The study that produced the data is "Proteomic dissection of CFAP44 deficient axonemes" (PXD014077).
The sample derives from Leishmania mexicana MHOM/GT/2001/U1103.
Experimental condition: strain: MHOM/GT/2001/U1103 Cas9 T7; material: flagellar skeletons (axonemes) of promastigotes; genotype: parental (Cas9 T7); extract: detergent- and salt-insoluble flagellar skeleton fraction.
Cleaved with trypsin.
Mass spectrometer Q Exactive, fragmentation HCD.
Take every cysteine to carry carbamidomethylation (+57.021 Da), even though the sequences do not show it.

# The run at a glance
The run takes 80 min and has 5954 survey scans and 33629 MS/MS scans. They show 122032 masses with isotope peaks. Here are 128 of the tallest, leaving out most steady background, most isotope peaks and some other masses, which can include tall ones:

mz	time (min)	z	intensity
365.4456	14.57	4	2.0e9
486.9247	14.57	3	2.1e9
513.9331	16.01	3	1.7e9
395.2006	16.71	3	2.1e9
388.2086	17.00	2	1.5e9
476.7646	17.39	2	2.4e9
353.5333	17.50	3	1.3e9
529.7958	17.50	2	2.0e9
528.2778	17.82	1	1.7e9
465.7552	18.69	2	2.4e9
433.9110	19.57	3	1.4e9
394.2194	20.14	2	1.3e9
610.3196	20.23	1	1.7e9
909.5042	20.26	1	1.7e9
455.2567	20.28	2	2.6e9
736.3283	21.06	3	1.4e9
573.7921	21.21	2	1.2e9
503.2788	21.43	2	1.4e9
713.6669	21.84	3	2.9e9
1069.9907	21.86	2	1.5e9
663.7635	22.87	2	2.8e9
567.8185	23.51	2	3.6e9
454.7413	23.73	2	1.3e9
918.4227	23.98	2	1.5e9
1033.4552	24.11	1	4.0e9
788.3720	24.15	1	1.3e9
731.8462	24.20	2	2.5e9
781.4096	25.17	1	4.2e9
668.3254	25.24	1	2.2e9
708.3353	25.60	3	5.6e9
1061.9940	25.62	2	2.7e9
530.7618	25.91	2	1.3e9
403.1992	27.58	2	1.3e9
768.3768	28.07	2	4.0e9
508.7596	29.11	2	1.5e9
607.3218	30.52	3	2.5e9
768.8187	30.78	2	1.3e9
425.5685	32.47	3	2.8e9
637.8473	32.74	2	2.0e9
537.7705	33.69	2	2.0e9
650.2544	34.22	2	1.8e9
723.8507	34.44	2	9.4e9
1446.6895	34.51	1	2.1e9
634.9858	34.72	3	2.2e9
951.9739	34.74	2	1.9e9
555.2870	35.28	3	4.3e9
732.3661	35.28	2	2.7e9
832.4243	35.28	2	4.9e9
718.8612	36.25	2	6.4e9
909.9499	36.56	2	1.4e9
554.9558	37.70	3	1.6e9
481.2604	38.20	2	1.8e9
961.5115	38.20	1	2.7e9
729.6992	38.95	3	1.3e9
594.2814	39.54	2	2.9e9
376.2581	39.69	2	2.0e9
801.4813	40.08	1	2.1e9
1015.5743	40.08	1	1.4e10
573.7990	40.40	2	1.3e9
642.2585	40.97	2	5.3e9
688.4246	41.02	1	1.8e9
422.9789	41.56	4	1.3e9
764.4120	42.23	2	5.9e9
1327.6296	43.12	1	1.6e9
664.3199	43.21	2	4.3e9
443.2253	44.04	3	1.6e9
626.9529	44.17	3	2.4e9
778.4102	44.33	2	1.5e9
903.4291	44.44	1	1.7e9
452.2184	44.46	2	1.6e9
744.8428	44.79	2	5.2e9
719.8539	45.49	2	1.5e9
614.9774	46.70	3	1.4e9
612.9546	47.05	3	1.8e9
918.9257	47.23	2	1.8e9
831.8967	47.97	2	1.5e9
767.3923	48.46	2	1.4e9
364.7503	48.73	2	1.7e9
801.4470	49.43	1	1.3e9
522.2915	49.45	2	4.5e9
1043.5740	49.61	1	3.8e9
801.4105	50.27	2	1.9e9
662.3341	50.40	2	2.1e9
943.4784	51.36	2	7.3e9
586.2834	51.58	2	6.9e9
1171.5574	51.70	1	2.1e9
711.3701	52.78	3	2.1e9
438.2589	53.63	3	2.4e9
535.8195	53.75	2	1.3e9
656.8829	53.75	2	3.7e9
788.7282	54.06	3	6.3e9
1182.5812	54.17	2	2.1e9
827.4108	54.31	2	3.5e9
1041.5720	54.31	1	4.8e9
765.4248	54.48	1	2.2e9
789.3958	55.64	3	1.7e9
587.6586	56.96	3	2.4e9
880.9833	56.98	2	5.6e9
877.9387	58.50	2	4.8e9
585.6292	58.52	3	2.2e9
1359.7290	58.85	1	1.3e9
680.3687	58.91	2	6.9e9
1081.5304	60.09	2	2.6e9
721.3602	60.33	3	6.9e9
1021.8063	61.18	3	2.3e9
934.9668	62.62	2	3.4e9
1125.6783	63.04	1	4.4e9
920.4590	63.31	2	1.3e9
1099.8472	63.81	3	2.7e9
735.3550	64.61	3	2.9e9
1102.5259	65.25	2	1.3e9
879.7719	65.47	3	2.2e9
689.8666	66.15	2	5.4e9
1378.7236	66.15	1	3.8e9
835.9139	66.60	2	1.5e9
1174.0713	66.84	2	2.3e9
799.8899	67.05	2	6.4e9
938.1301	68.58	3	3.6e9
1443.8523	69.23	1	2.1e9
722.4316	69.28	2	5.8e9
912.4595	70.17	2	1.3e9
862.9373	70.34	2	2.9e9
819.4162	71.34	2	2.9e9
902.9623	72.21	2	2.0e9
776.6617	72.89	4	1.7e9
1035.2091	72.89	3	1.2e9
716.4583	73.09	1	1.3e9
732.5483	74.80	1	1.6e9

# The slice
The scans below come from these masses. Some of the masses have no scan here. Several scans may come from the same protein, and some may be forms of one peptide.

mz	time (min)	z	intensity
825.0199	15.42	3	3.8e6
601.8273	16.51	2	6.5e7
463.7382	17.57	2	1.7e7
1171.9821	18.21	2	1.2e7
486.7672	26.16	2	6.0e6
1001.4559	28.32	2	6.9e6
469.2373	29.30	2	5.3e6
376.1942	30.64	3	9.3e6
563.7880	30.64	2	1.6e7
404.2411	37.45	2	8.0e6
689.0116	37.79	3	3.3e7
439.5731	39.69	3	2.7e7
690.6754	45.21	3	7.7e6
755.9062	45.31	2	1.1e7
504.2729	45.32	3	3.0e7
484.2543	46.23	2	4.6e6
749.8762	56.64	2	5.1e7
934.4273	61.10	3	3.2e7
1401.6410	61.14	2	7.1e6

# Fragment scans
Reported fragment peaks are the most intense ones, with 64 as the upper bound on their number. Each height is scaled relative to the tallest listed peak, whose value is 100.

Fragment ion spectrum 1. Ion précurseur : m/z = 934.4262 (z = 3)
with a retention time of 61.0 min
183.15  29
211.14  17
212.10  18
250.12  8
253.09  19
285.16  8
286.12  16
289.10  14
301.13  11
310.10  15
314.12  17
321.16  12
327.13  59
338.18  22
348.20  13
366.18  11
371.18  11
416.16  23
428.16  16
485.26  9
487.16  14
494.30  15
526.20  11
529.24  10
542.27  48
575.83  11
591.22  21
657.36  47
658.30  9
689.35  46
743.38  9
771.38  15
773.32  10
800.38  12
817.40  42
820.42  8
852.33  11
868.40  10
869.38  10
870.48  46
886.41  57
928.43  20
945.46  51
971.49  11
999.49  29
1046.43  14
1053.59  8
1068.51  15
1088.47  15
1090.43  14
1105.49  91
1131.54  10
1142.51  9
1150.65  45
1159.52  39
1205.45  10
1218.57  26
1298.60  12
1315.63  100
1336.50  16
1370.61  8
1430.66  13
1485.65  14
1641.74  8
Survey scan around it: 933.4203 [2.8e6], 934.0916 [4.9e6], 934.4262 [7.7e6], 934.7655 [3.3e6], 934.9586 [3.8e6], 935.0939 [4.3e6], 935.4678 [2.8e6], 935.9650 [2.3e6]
Candidate peptides:
  IGNSVYHDICPNDPLCQQFGFYR selected as M+1 | 99%
Protein: dolichyl-diphosphooligosaccharide--protein glycotransferase (LMXM_34_1130, E9B5Z2)
Identified fragments: y10 (1315.63) | y8 (1105.49) | int PND (327.13) | b8 (886.41) | y7 (945.46) | y4 (542.27) | y6 (817.40) | b10 (1159.52) | b9 (999.49) | int PL-CO (183.15) | y9 (1218.57) | int YHD (416.16) | y2 (338.18) | int HD (253.09) | int PN (212.10) | int PL (211.14) | b7 (771.38) | y8-NH3 (1088.47) | int CQ (289.10) | b13 (1485.65) | int CPND (487.16) | y11 (1430.66) | y6-NH3 (800.38) | y2-NH3 (321.16) | y10-NH3 (1298.60) | int HDI (366.18) | int ICP (371.18) | a9 (971.49) | b8-H2O (868.40) | b8-NH3 (869.38) | int YHDI (529.24) | a7 (743.38) | y3 (485.26) | y13 (1641.74) | b3 (285.16) | b12 (1370.61)

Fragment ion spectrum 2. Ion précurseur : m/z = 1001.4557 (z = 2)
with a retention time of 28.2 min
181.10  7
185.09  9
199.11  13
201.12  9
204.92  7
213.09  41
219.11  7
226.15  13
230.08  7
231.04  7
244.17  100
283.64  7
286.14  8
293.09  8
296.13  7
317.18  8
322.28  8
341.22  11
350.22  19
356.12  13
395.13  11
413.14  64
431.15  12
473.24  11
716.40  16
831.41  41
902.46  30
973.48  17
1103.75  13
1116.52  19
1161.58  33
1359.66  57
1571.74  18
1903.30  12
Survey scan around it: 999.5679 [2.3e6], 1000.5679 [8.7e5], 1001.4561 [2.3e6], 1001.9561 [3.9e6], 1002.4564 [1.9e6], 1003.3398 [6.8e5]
Candidate peptides:
  GGGDGSPDPTSTAADASTNVPK | 90%
Protein: dolichyl-diphosphooligosaccharide--protein glycotransferase (LMXM_34_1130, E9B5Z2)
Identified fragments: y2 (244.17) | b6-H2O (413.14) | y14 (1359.66) | y8 (831.41) | int PD (213.09) | y12 (1161.58) | y9 (902.46) | y16 (1571.74) | y10 (973.48) | y7 (716.40) | y2-H2O (226.15) | int PT (199.11) | b6 (431.15) | int SP (185.09) | int PT-H2O (181.10) | int GGD (230.08)

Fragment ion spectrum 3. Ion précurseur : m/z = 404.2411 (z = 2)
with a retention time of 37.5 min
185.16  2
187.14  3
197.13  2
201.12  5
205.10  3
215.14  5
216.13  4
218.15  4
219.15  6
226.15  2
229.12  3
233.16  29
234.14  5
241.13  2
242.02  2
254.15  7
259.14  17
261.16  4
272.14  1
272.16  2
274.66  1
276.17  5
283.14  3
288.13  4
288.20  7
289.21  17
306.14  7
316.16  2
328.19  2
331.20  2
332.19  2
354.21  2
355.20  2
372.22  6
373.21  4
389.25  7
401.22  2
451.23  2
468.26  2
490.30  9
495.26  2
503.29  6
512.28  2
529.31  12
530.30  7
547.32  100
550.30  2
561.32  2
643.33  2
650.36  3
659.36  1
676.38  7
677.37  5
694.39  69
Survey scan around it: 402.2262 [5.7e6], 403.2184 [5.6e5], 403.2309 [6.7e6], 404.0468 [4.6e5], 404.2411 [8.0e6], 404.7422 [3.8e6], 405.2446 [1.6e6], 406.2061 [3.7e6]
Candidate peptides:
  IFGTLTR | 99%
Protein: Uncharacterized protein (LMXM_28_0180, E9AZH9)
Identified fragments: y5 (547.32) | y6 (694.39) | a2 (233.16) | y2-NH3 (259.14) | y5-H2O (529.31) | y4 (490.30) | int GTL-H2O (254.15) | int FGT (306.14) | y3 (389.25) | y6-H2O (676.38) | y5-NH3 (530.30) | y3-NH3 (372.22) | y2 (276.17) | y6-NH3 (677.37) | int TL (215.14) | b2 (261.16) | int FGT-H2O (288.13) | int FG (205.10) | int TL-CO (187.14) | b4-H2O (401.22) | int TL-H2O (197.13) | int GTL (272.16)

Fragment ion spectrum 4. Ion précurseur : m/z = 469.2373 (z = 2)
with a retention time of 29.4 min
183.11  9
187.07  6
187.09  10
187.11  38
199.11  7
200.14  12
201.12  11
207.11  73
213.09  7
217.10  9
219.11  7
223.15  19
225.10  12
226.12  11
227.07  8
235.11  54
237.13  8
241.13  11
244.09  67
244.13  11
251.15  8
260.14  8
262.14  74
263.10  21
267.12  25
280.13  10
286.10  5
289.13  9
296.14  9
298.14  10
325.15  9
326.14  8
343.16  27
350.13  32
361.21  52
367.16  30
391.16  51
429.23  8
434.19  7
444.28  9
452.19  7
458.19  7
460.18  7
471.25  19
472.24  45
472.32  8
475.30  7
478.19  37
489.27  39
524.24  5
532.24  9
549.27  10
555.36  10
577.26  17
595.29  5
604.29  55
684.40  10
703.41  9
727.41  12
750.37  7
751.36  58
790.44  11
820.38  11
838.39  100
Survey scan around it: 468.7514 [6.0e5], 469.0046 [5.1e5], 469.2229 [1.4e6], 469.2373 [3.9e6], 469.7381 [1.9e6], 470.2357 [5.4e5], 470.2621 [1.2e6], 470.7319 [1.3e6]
Candidate peptides:
  VSFDQVDK | 99%
Protein: dolichyl-diphosphooligosaccharide--protein glycotransferase (LMXM_34_1130, E9B5Z2)
Identified fragments: y7 (838.39) | y2 (262.14) | y6 (751.36) | y3 (361.21) | int FDQ (391.16) | y4-NH3 (472.24) | y4 (489.27) | b2 (187.11) | int SFDQ (478.19) | int SFD (350.13) | int DQV (343.16) | y4-H2O (471.25) | b5 (577.26) | y2-H2O (244.13) | y7-H2O (820.38) | a5 (549.27) | int DQVD (458.19)

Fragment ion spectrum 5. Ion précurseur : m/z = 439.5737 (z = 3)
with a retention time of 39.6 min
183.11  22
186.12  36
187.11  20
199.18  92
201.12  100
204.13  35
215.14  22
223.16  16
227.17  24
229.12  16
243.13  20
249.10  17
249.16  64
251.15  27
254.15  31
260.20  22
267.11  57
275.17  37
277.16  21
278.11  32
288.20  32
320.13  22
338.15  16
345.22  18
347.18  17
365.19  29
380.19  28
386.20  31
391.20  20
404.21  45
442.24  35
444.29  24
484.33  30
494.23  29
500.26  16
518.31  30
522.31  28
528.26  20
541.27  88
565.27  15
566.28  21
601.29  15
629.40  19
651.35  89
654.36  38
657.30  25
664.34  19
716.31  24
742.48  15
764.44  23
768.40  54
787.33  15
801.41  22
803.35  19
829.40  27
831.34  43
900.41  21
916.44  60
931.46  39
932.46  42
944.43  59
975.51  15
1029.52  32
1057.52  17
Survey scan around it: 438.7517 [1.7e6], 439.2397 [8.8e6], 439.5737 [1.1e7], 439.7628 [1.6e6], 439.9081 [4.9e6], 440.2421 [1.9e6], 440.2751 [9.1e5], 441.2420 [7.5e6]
Candidate peptides:
  ASLLYNLHEAGK selected as M+1 | 99%
Protein: dolichyl-diphosphooligosaccharide--protein glycotransferase (LMXM_34_1130, E9B5Z2)
Identified fragments: y5 (541.27) | y7 (768.40) | y4 (404.21) | y8 M+1 (932.46) | y8 (931.46) | y6 (654.36) | y3 (275.17) | y2-H2O (186.12) | y2 (204.13) | y4-H2O (386.20) | b3-H2O (254.15) | int NLH (365.19) | int NLHE (494.23) | int LHE (380.19) | int HEA-H2O (320.13) | int LYN (391.20) | y2-NH3 (187.11) | int YNLH (528.26) | int HEA (338.15)

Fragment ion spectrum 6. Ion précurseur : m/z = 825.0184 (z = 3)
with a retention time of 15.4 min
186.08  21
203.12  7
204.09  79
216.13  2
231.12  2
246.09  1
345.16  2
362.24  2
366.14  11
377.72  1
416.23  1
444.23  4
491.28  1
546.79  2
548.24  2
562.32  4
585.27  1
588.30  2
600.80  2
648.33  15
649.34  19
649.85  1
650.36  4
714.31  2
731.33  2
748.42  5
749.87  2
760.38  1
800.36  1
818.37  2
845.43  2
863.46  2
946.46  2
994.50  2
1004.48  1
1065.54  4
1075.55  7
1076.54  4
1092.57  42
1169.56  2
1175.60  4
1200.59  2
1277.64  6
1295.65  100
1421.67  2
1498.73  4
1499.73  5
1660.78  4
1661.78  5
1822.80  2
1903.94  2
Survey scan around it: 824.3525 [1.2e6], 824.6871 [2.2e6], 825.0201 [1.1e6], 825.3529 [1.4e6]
Candidate peptides:
  VMN(+1378.48)VSAESKK selected as M+2 | 90%
Protein: dolichyl-diphosphooligosaccharide--protein glycotransferase (LMXM_34_1130, E9B5Z2)
Identified fragments: Y1 (1295.65) | HexNAc oxonium (204.09) | Y0 (1092.57) | HexNAc-H2O oxonium (186.08) | y6 (649.34) | Y1^2 (648.33) | HexHexNAc oxonium (366.14) | a2 (203.12) | y7 (748.42) | Y2 M+1 (1499.73) | Y3 M+1 (1661.78) | Y2 (1498.73) | y5 (562.32) | Y3 (1660.78) | b4 (444.23) | y3 (362.24) | b7 (731.33) | b9 (946.46) | Y2^2 (749.87) | b3 (345.16) | b2 (231.12) | Y0^2 (546.79) | b7-NH3 (714.31) | int SK (216.13) | b8 (818.37) | y8-NH3 (845.43) | b6-NH3 (585.27) | y4 (491.28) | b8-H2O (800.36) | a4 (416.23) | int MN (246.09)

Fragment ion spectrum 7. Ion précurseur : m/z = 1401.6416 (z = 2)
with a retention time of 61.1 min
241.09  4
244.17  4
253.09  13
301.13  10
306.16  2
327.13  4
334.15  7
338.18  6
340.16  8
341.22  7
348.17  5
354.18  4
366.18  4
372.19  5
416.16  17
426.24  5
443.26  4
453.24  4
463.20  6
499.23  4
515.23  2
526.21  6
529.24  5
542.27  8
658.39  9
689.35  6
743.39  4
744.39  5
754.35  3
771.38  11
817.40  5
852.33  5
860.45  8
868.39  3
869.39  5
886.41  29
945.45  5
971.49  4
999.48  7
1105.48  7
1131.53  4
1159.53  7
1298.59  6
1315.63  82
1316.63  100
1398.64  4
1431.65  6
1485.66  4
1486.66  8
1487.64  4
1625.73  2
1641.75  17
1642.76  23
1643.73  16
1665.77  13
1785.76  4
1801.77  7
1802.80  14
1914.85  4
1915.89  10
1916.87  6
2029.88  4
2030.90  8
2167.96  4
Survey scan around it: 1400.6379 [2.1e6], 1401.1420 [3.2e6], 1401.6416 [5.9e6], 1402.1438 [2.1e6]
Candidate peptides:
  IGNSVYHDICPNDPLCQQFGFYR selected as M+2 | 99%
Protein: dolichyl-diphosphooligosaccharide--protein glycotransferase (LMXM_34_1130, E9B5Z2)
Identified fragments: y10 M+1 (1316.63) | y10 (1315.63) | b8 (886.41) | y13 M+1 (1642.76) | y13 (1641.75) | int YHD (416.16) | b7 (771.38) | b13 M+1 (1486.66) | y4 (542.27) | y14 (1801.77) | b10 (1159.53) | b9 (999.48) | y8 (1105.48) | y10-NH3 (1298.59) | y2 (338.18) | int HDIC (526.21) | y6 (817.40) | int YHDI (529.24) | b8-NH3 (869.39) | y7 (945.45) | b4 (372.19) | b13 (1485.66) | int HDI (366.18) | b4-H2O (354.18) | a9 (971.49) | y15 (1914.85) | int PND (327.13) | b5-H2O (453.24) | int PLCQ (499.23) | y16 (2029.88) | a10 (1131.53) | b7-NH3 (754.35) | b8-H2O (868.39) | int VYHD (515.23)

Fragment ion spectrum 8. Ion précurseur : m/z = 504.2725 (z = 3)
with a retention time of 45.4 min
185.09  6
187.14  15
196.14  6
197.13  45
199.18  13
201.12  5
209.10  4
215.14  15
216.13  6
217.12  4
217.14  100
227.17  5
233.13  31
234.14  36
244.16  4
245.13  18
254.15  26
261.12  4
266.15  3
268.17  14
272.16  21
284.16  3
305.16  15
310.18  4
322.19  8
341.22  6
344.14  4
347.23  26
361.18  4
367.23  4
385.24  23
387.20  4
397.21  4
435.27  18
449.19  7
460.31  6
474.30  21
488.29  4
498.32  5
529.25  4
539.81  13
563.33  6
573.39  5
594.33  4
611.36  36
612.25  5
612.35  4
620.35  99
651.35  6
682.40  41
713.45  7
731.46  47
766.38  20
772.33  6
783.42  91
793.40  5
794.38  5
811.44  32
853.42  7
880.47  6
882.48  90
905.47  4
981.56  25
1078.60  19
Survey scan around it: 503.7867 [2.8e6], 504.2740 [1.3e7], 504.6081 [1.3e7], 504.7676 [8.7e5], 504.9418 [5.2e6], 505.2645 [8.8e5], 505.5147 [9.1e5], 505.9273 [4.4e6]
Candidate peptides:
  MLTSPVAEAHSLVR | 99%
Protein: dolichyl-diphosphooligosaccharide--protein glycotransferase (LMXM_34_1130, E9B5Z2)
Identified fragments: a2 (217.14) | y8 (882.48) | y6 (682.40) | y5 (611.36) | y7 (811.44) | y9 (981.56) | y4 (474.30) | y10 (1078.60) | b2 (245.13) | int PVA (268.17) | y10^2 (539.81) | int PVAE (397.21) | y5-NH3 (594.33) | int SPV (284.16) | int SPV-H2O (266.15)

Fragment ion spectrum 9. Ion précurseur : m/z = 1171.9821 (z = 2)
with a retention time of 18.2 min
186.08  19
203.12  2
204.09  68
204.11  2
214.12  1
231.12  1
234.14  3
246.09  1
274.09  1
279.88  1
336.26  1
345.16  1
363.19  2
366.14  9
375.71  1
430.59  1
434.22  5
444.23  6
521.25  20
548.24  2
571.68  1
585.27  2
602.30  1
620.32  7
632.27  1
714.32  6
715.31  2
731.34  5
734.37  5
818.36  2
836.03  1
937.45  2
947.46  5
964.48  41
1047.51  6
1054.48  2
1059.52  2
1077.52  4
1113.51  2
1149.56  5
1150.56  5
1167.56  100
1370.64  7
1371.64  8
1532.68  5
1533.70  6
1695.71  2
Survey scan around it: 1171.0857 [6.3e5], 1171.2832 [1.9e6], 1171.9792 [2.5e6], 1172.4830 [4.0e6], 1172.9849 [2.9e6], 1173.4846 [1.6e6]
Candidate peptides:
  VMN(+1378.48)VSAESK | 90%
Protein: dolichyl-diphosphooligosaccharide--protein glycotransferase (LMXM_34_1130, E9B5Z2)
Identified fragments: Y1 (1167.56) | HexNAc oxonium (204.09) | Y0 (964.48) | y5 (521.25) | HexNAc-H2O oxonium (186.08) | HexHexNAc oxonium (366.14) | Y2 M+1 (1371.64) | y6 (620.32) | Y2 (1370.64) | b7-NH3 (714.32) | b4 (444.23) | b7 (731.34) | y7 (734.37) | y4 (434.22) | Y3 (1532.68) | y2 (234.14) | a2 (203.12) | b6-NH3 (585.27) | y3 (363.19) | b8 (818.36) | b2 (231.12) | b3 (345.16) | b6 (602.30) | int NV (214.12)

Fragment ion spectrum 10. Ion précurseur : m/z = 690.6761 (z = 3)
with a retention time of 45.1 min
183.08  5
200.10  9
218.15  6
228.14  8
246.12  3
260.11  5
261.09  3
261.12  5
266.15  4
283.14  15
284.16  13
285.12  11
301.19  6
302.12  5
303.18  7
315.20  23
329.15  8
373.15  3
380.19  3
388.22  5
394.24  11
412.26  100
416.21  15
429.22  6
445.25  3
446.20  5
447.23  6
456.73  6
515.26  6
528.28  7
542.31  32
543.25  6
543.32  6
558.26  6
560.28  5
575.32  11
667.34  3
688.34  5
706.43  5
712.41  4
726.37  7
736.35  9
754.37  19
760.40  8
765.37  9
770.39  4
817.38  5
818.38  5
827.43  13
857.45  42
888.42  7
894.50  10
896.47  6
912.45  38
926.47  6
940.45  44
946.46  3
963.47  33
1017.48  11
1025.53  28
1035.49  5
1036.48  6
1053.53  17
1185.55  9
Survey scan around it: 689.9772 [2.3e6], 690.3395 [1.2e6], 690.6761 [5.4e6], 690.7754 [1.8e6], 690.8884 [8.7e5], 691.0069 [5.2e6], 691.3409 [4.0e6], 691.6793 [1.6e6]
Candidate peptides:
  VCRPPGSWICPGQYPPAK | 99%
Protein: dolichyl-diphosphooligosaccharide--protein glycotransferase (LMXM_34_1130, E9B5Z2)
Identified fragments: y4 (412.26) | b8 (940.45) | y8 (857.45) | a8 (912.45) | a9 (1025.53) | y3 (315.20) | b7 (754.37) | b9 (1053.53) | b3 (416.21) | int PGQ (283.14) | y5 (575.32) | y4-H2O (394.24) | y9 (1017.48) | b7-H2O (736.35) | y7 (760.40) | a7 (726.37) | y2 (218.15) | y8^2 (429.22) | a3 (388.22) | int YP (261.12) | int PGQY (446.20) | b2 (260.11) | int PPA (266.15) | b6 (667.34)

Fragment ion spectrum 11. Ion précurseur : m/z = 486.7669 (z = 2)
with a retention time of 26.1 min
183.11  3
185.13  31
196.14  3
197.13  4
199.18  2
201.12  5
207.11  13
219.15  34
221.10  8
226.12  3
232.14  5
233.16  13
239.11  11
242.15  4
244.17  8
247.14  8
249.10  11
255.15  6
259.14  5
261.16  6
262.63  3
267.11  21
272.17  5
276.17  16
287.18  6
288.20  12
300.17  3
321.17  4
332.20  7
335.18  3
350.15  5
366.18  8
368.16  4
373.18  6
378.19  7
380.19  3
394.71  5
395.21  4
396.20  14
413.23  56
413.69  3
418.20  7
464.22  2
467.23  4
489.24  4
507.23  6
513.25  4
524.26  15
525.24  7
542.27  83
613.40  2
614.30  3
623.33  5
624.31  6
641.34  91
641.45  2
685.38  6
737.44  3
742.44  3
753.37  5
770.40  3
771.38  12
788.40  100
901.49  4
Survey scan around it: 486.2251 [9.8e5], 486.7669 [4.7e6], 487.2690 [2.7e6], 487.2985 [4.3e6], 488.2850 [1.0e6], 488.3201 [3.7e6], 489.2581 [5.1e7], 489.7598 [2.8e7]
Candidate peptides:
  ALFVEHTR | 99%
Protein: dolichyl-diphosphooligosaccharide--protein glycotransferase (LMXM_34_1130, E9B5Z2)
Identified fragments: y6 (788.40) | y5 (641.34) | y4 (542.27) | y3 (413.23) | int FV-CO (219.15) | b2 (185.13) | int EH (267.11) | y2 (276.17) | y4-H2O (524.26) | y3-NH3 (396.20) | int LF-CO (233.16) | y6-NH3 (771.38) | int EH-H2O (249.10) | int HT (239.11) | int FV (247.14) | int VEH (366.18) | int HT-H2O (221.10) | b3 (332.20) | y4-NH3 (525.24) | int LF (261.16) | y5-NH3 (624.31) | y5-H2O (623.33) | int EHT-H2O (350.15) | y6^2 (394.71) | y2-NH3 (259.14) | int FVEH (513.25) | int EHT (368.16) | y3-H2O (395.21) | int VEHT (467.23) | y7 (901.49) | y5^2 (321.17) | y6-H2O (770.40) | y4-H2O^2 (262.63)

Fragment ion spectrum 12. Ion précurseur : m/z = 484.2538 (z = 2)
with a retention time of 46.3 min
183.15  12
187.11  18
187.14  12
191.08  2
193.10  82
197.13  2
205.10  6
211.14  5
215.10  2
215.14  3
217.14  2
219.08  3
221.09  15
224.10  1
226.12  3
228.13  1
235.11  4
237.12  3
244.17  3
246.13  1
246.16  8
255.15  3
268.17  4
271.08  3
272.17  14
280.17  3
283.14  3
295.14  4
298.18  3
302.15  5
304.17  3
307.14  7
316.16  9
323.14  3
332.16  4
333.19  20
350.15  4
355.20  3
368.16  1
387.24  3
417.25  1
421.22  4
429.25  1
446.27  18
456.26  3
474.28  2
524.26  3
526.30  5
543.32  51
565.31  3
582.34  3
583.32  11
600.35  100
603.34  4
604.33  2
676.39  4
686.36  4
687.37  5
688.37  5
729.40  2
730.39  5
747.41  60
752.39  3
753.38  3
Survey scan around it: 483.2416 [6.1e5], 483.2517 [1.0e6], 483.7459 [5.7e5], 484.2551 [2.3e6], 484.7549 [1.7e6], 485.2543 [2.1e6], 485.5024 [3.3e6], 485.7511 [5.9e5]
Candidate peptides:
  GYFGPLSAR | 99%
Protein: dolichyl-diphosphooligosaccharide--protein glycotransferase (LMXM_34_1130, E9B5Z2)
Identified fragments: y6 (600.35) | a2 (193.10) | y7 (747.41) | y5 (543.32) | y3 (333.19) | y4 (446.27) | b2 (221.09) | y5^2 (272.17) | int PL-CO (183.15) | y6-NH3 (583.32) | y3-NH3 (316.16) | y2 (246.16) | int FG (205.10) | y5-NH3 (526.30) | y7-NH3 (730.39) | int PL (211.14) | int FGP (302.15) | int GPL (268.17) | b3-H2O (350.15) | int PLS (298.18) | y6-H2O (582.34) | int GPLS (355.20) | int PLS-H2O (280.17) | y7-H2O (729.40) | b3 (368.16) | y4-NH3 (429.25)

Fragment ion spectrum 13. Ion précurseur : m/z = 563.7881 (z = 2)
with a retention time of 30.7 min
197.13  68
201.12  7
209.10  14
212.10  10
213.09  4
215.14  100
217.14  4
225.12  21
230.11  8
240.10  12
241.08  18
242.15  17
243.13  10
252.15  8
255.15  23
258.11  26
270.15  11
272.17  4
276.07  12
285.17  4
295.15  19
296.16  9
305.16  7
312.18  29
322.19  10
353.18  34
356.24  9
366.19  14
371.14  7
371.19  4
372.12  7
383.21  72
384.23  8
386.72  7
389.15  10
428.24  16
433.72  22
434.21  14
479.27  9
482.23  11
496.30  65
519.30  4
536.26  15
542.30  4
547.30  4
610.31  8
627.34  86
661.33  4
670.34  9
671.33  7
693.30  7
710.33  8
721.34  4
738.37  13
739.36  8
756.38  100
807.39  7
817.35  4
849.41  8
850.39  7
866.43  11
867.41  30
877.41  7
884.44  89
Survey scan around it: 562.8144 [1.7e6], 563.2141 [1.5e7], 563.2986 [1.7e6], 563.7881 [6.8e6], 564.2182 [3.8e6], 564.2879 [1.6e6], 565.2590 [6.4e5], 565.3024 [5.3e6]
Candidate peptides:
  EIQEMLAHR | 99%
Protein: dolichyl-diphosphooligosaccharide--protein glycotransferase (LMXM_34_1130, E9B5Z2)
Identified fragments: y6 (756.38) | a2 (215.14) | y7 (884.44) | y5 (627.34) | y3 (383.21) | y4 (496.30) | b3-H2O (353.18) | y7-NH3 (867.41) | y2 (312.18) | int QE (258.11) | y7-H2O^2 (433.72) | b2-H2O (225.12) | y2-NH3 (295.15) | int IQ (242.15) | y7-NH3^2 (434.21) | y3-NH3 (366.19) | int AH (209.10) | y6-H2O (738.37) | int QE-H2O (240.10) | y7-H2O (866.43) | b4-H2O (482.23) | int QEM (389.15) | int LAH (322.19) | b2 (243.13) | y4-NH3 (479.27) | y6-NH3 (739.36) | int QE-CO (230.11) | y5-NH3 (610.31) | b3 (371.19)

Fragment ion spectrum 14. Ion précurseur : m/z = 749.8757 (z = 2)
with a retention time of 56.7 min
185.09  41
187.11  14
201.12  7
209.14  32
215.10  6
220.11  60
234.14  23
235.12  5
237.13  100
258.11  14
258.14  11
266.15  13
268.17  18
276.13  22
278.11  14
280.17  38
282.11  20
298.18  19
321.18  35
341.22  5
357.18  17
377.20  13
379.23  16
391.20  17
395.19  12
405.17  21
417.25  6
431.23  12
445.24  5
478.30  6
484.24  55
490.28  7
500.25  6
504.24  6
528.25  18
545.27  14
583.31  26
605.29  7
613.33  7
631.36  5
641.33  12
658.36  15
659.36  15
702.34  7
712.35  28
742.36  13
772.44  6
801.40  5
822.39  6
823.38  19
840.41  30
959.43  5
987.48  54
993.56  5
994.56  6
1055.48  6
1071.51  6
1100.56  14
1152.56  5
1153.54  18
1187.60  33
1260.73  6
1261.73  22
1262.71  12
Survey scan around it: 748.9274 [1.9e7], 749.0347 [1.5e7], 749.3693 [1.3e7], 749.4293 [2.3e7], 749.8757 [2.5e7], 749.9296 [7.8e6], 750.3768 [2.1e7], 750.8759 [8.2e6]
Candidate peptides:
  VDPSLFQEVYSSK | 99%
Protein: dolichyl-diphosphooligosaccharide--protein glycotransferase (LMXM_34_1130, E9B5Z2)
Identified fragments: y4 (484.24) | y8 (987.48) | int PSL-H2O (280.17) | y3 (321.18) | y10 (1187.60) | y7 (840.41) | y6 (712.35) | y5 (583.31) | y2 (234.14) | int FQE (405.17) | int PSL (298.18) | y7-NH3 (823.38) | int QEV (357.18) | y9 (1100.56) | a2 (187.11) | b6-H2O (641.33) | int PSLFQE (702.34) | b2 (215.10) | y7-H2O (822.39) | int PSLF (445.24)

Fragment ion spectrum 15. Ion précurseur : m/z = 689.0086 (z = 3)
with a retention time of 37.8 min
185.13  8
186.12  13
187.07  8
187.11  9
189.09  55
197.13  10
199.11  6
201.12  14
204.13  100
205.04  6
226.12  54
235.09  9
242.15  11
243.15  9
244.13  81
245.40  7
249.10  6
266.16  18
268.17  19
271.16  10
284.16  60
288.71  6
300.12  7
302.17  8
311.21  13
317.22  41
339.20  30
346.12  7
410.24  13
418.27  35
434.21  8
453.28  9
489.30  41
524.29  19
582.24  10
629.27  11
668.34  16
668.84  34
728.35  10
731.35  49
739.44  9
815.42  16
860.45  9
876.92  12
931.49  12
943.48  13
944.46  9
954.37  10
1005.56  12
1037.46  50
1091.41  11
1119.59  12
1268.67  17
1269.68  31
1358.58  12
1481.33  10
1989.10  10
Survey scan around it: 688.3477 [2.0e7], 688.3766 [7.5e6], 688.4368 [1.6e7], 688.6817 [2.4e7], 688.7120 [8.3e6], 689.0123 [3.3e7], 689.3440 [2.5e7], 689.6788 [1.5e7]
Candidate peptides:
  TSLADGNTWNHEHIATIGK | 99%
Protein: dolichyl-diphosphooligosaccharide--protein glycotransferase (LMXM_34_1130, E9B5Z2)
Identified fragments: y2 (204.13) | b3-H2O (284.16) | b2 (189.09) | y5 (489.30) | y3 (317.22) | y4 (418.27) | y4-NH3^2 (201.12) | y2-H2O (186.12) | y10 (1119.59) | y7 (739.44) | y2-NH3 (187.11) | b3 (302.17)

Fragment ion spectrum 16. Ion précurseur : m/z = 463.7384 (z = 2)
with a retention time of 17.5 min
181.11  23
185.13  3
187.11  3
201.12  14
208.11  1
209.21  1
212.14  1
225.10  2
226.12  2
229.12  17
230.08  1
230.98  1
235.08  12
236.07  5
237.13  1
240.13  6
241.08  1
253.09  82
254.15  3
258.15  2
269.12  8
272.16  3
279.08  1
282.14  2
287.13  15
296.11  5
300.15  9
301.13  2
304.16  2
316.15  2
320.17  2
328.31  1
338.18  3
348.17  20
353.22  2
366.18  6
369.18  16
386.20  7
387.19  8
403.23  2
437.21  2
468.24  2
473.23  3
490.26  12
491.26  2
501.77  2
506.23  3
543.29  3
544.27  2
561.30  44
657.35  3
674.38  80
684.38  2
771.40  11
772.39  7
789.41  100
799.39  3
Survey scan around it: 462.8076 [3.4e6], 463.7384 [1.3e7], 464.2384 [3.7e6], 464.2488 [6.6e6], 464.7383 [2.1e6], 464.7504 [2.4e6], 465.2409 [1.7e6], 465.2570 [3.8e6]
Candidate peptides:
  HDIASVER | 99%
Protein: Uncharacterized protein (LMXM_28_0180, E9AZH9)
Identified fragments: y7 (789.41) | b2 (253.09) | y6 (674.38) | y5 (561.30) | b3-H2O (348.17) | int DI (229.12) | y2-NH3 (287.13) | int DI-CO (201.12) | y4 (490.26) | b2-H2O (235.08) | y7-H2O (771.40) | int DIA (300.15) | int DIAS (387.19) | y7-NH3 (772.39) | y3-NH3 (386.20) | int ASV-H2O (240.13) | b3 (366.18) | b5-H2O (506.23) | y4-NH3 (473.23) | y5-H2O (543.29) | y6-NH3 (657.35) | a3 (338.18) | int IAS-H2O (254.15) | int IA (185.13) | int SV (187.11) | int IAS (272.16) | b4 (437.21) | a2 (225.10) | y2 (304.16) | y5-NH3 (544.27) | int ASV (258.15) | y3 (403.23) | int SVE (316.15)

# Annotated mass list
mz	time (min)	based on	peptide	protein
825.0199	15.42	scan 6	VMN(+1378.48)VSAESKK selected as M+2	dolichyl-diphosphooligosaccharide--protein glycotransferase (E9B5Z2)
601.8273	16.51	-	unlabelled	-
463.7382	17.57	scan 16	HDIASVER	Uncharacterized protein (E9AZH9)
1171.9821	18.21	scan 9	VMN(+1378.48)VSAESK	dolichyl-diphosphooligosaccharide--protein glycotransferase (E9B5Z2)
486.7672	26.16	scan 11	ALFVEHTR	dolichyl-diphosphooligosaccharide--protein glycotransferase (E9B5Z2)
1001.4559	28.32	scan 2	GGGDGSPDPTSTAADASTNVPK	dolichyl-diphosphooligosaccharide--protein glycotransferase (E9B5Z2)
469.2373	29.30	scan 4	VSFDQVDK	dolichyl-diphosphooligosaccharide--protein glycotransferase (E9B5Z2)
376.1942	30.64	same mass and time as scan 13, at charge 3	EIQEMLAHR	dolichyl-diphosphooligosaccharide--protein glycotransferase (E9B5Z2)
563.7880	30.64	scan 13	EIQEMLAHR	dolichyl-diphosphooligosaccharide--protein glycotransferase (E9B5Z2)
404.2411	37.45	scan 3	IFGTLTR	Uncharacterized protein (E9AZH9)
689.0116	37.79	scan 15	TSLADGNTWNHEHIATIGK	dolichyl-diphosphooligosaccharide--protein glycotransferase (E9B5Z2)
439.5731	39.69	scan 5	ASLLYNLHEAGK selected as M+1	dolichyl-diphosphooligosaccharide--protein glycotransferase (E9B5Z2)
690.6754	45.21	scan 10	VCRPPGSWICPGQYPPAK	dolichyl-diphosphooligosaccharide--protein glycotransferase (E9B5Z2)
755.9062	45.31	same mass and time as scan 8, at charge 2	MLTSPVAEAHSLVR	dolichyl-diphosphooligosaccharide--protein glycotransferase (E9B5Z2)
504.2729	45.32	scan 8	MLTSPVAEAHSLVR	dolichyl-diphosphooligosaccharide--protein glycotransferase (E9B5Z2)
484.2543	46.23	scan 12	GYFGPLSAR	dolichyl-diphosphooligosaccharide--protein glycotransferase (E9B5Z2)
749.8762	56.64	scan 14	VDPSLFQEVYSSK	dolichyl-diphosphooligosaccharide--protein glycotransferase (E9B5Z2)
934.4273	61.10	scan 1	IGNSVYHDICPNDPLCQQFGFYR selected as M+1	dolichyl-diphosphooligosaccharide--protein glycotransferase (E9B5Z2)
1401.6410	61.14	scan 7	IGNSVYHDICPNDPLCQQFGFYR selected as M+2	dolichyl-diphosphooligosaccharide--protein glycotransferase (E9B5Z2)

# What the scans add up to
- Scans 1, 2, 4, 5, 6, 7, 8, 9, 10, 11, 12, 13, 14 and 15: 13 peptides of dolichyl-diphosphooligosaccharide--protein glycotransferase (LMXM_34_1130, E9B5Z2). These scans cover residues 9-30, 380-388, 391-398, 660-692, 717-739, 751-762, 768-780, 789-798 and 807-841 of its 863 residues.
- Scans 3 and 16: 2 peptides of Uncharacterized protein (LMXM_28_0180, E9AZH9). These scans cover residues 90-96 and 148-155 of its 212 residues.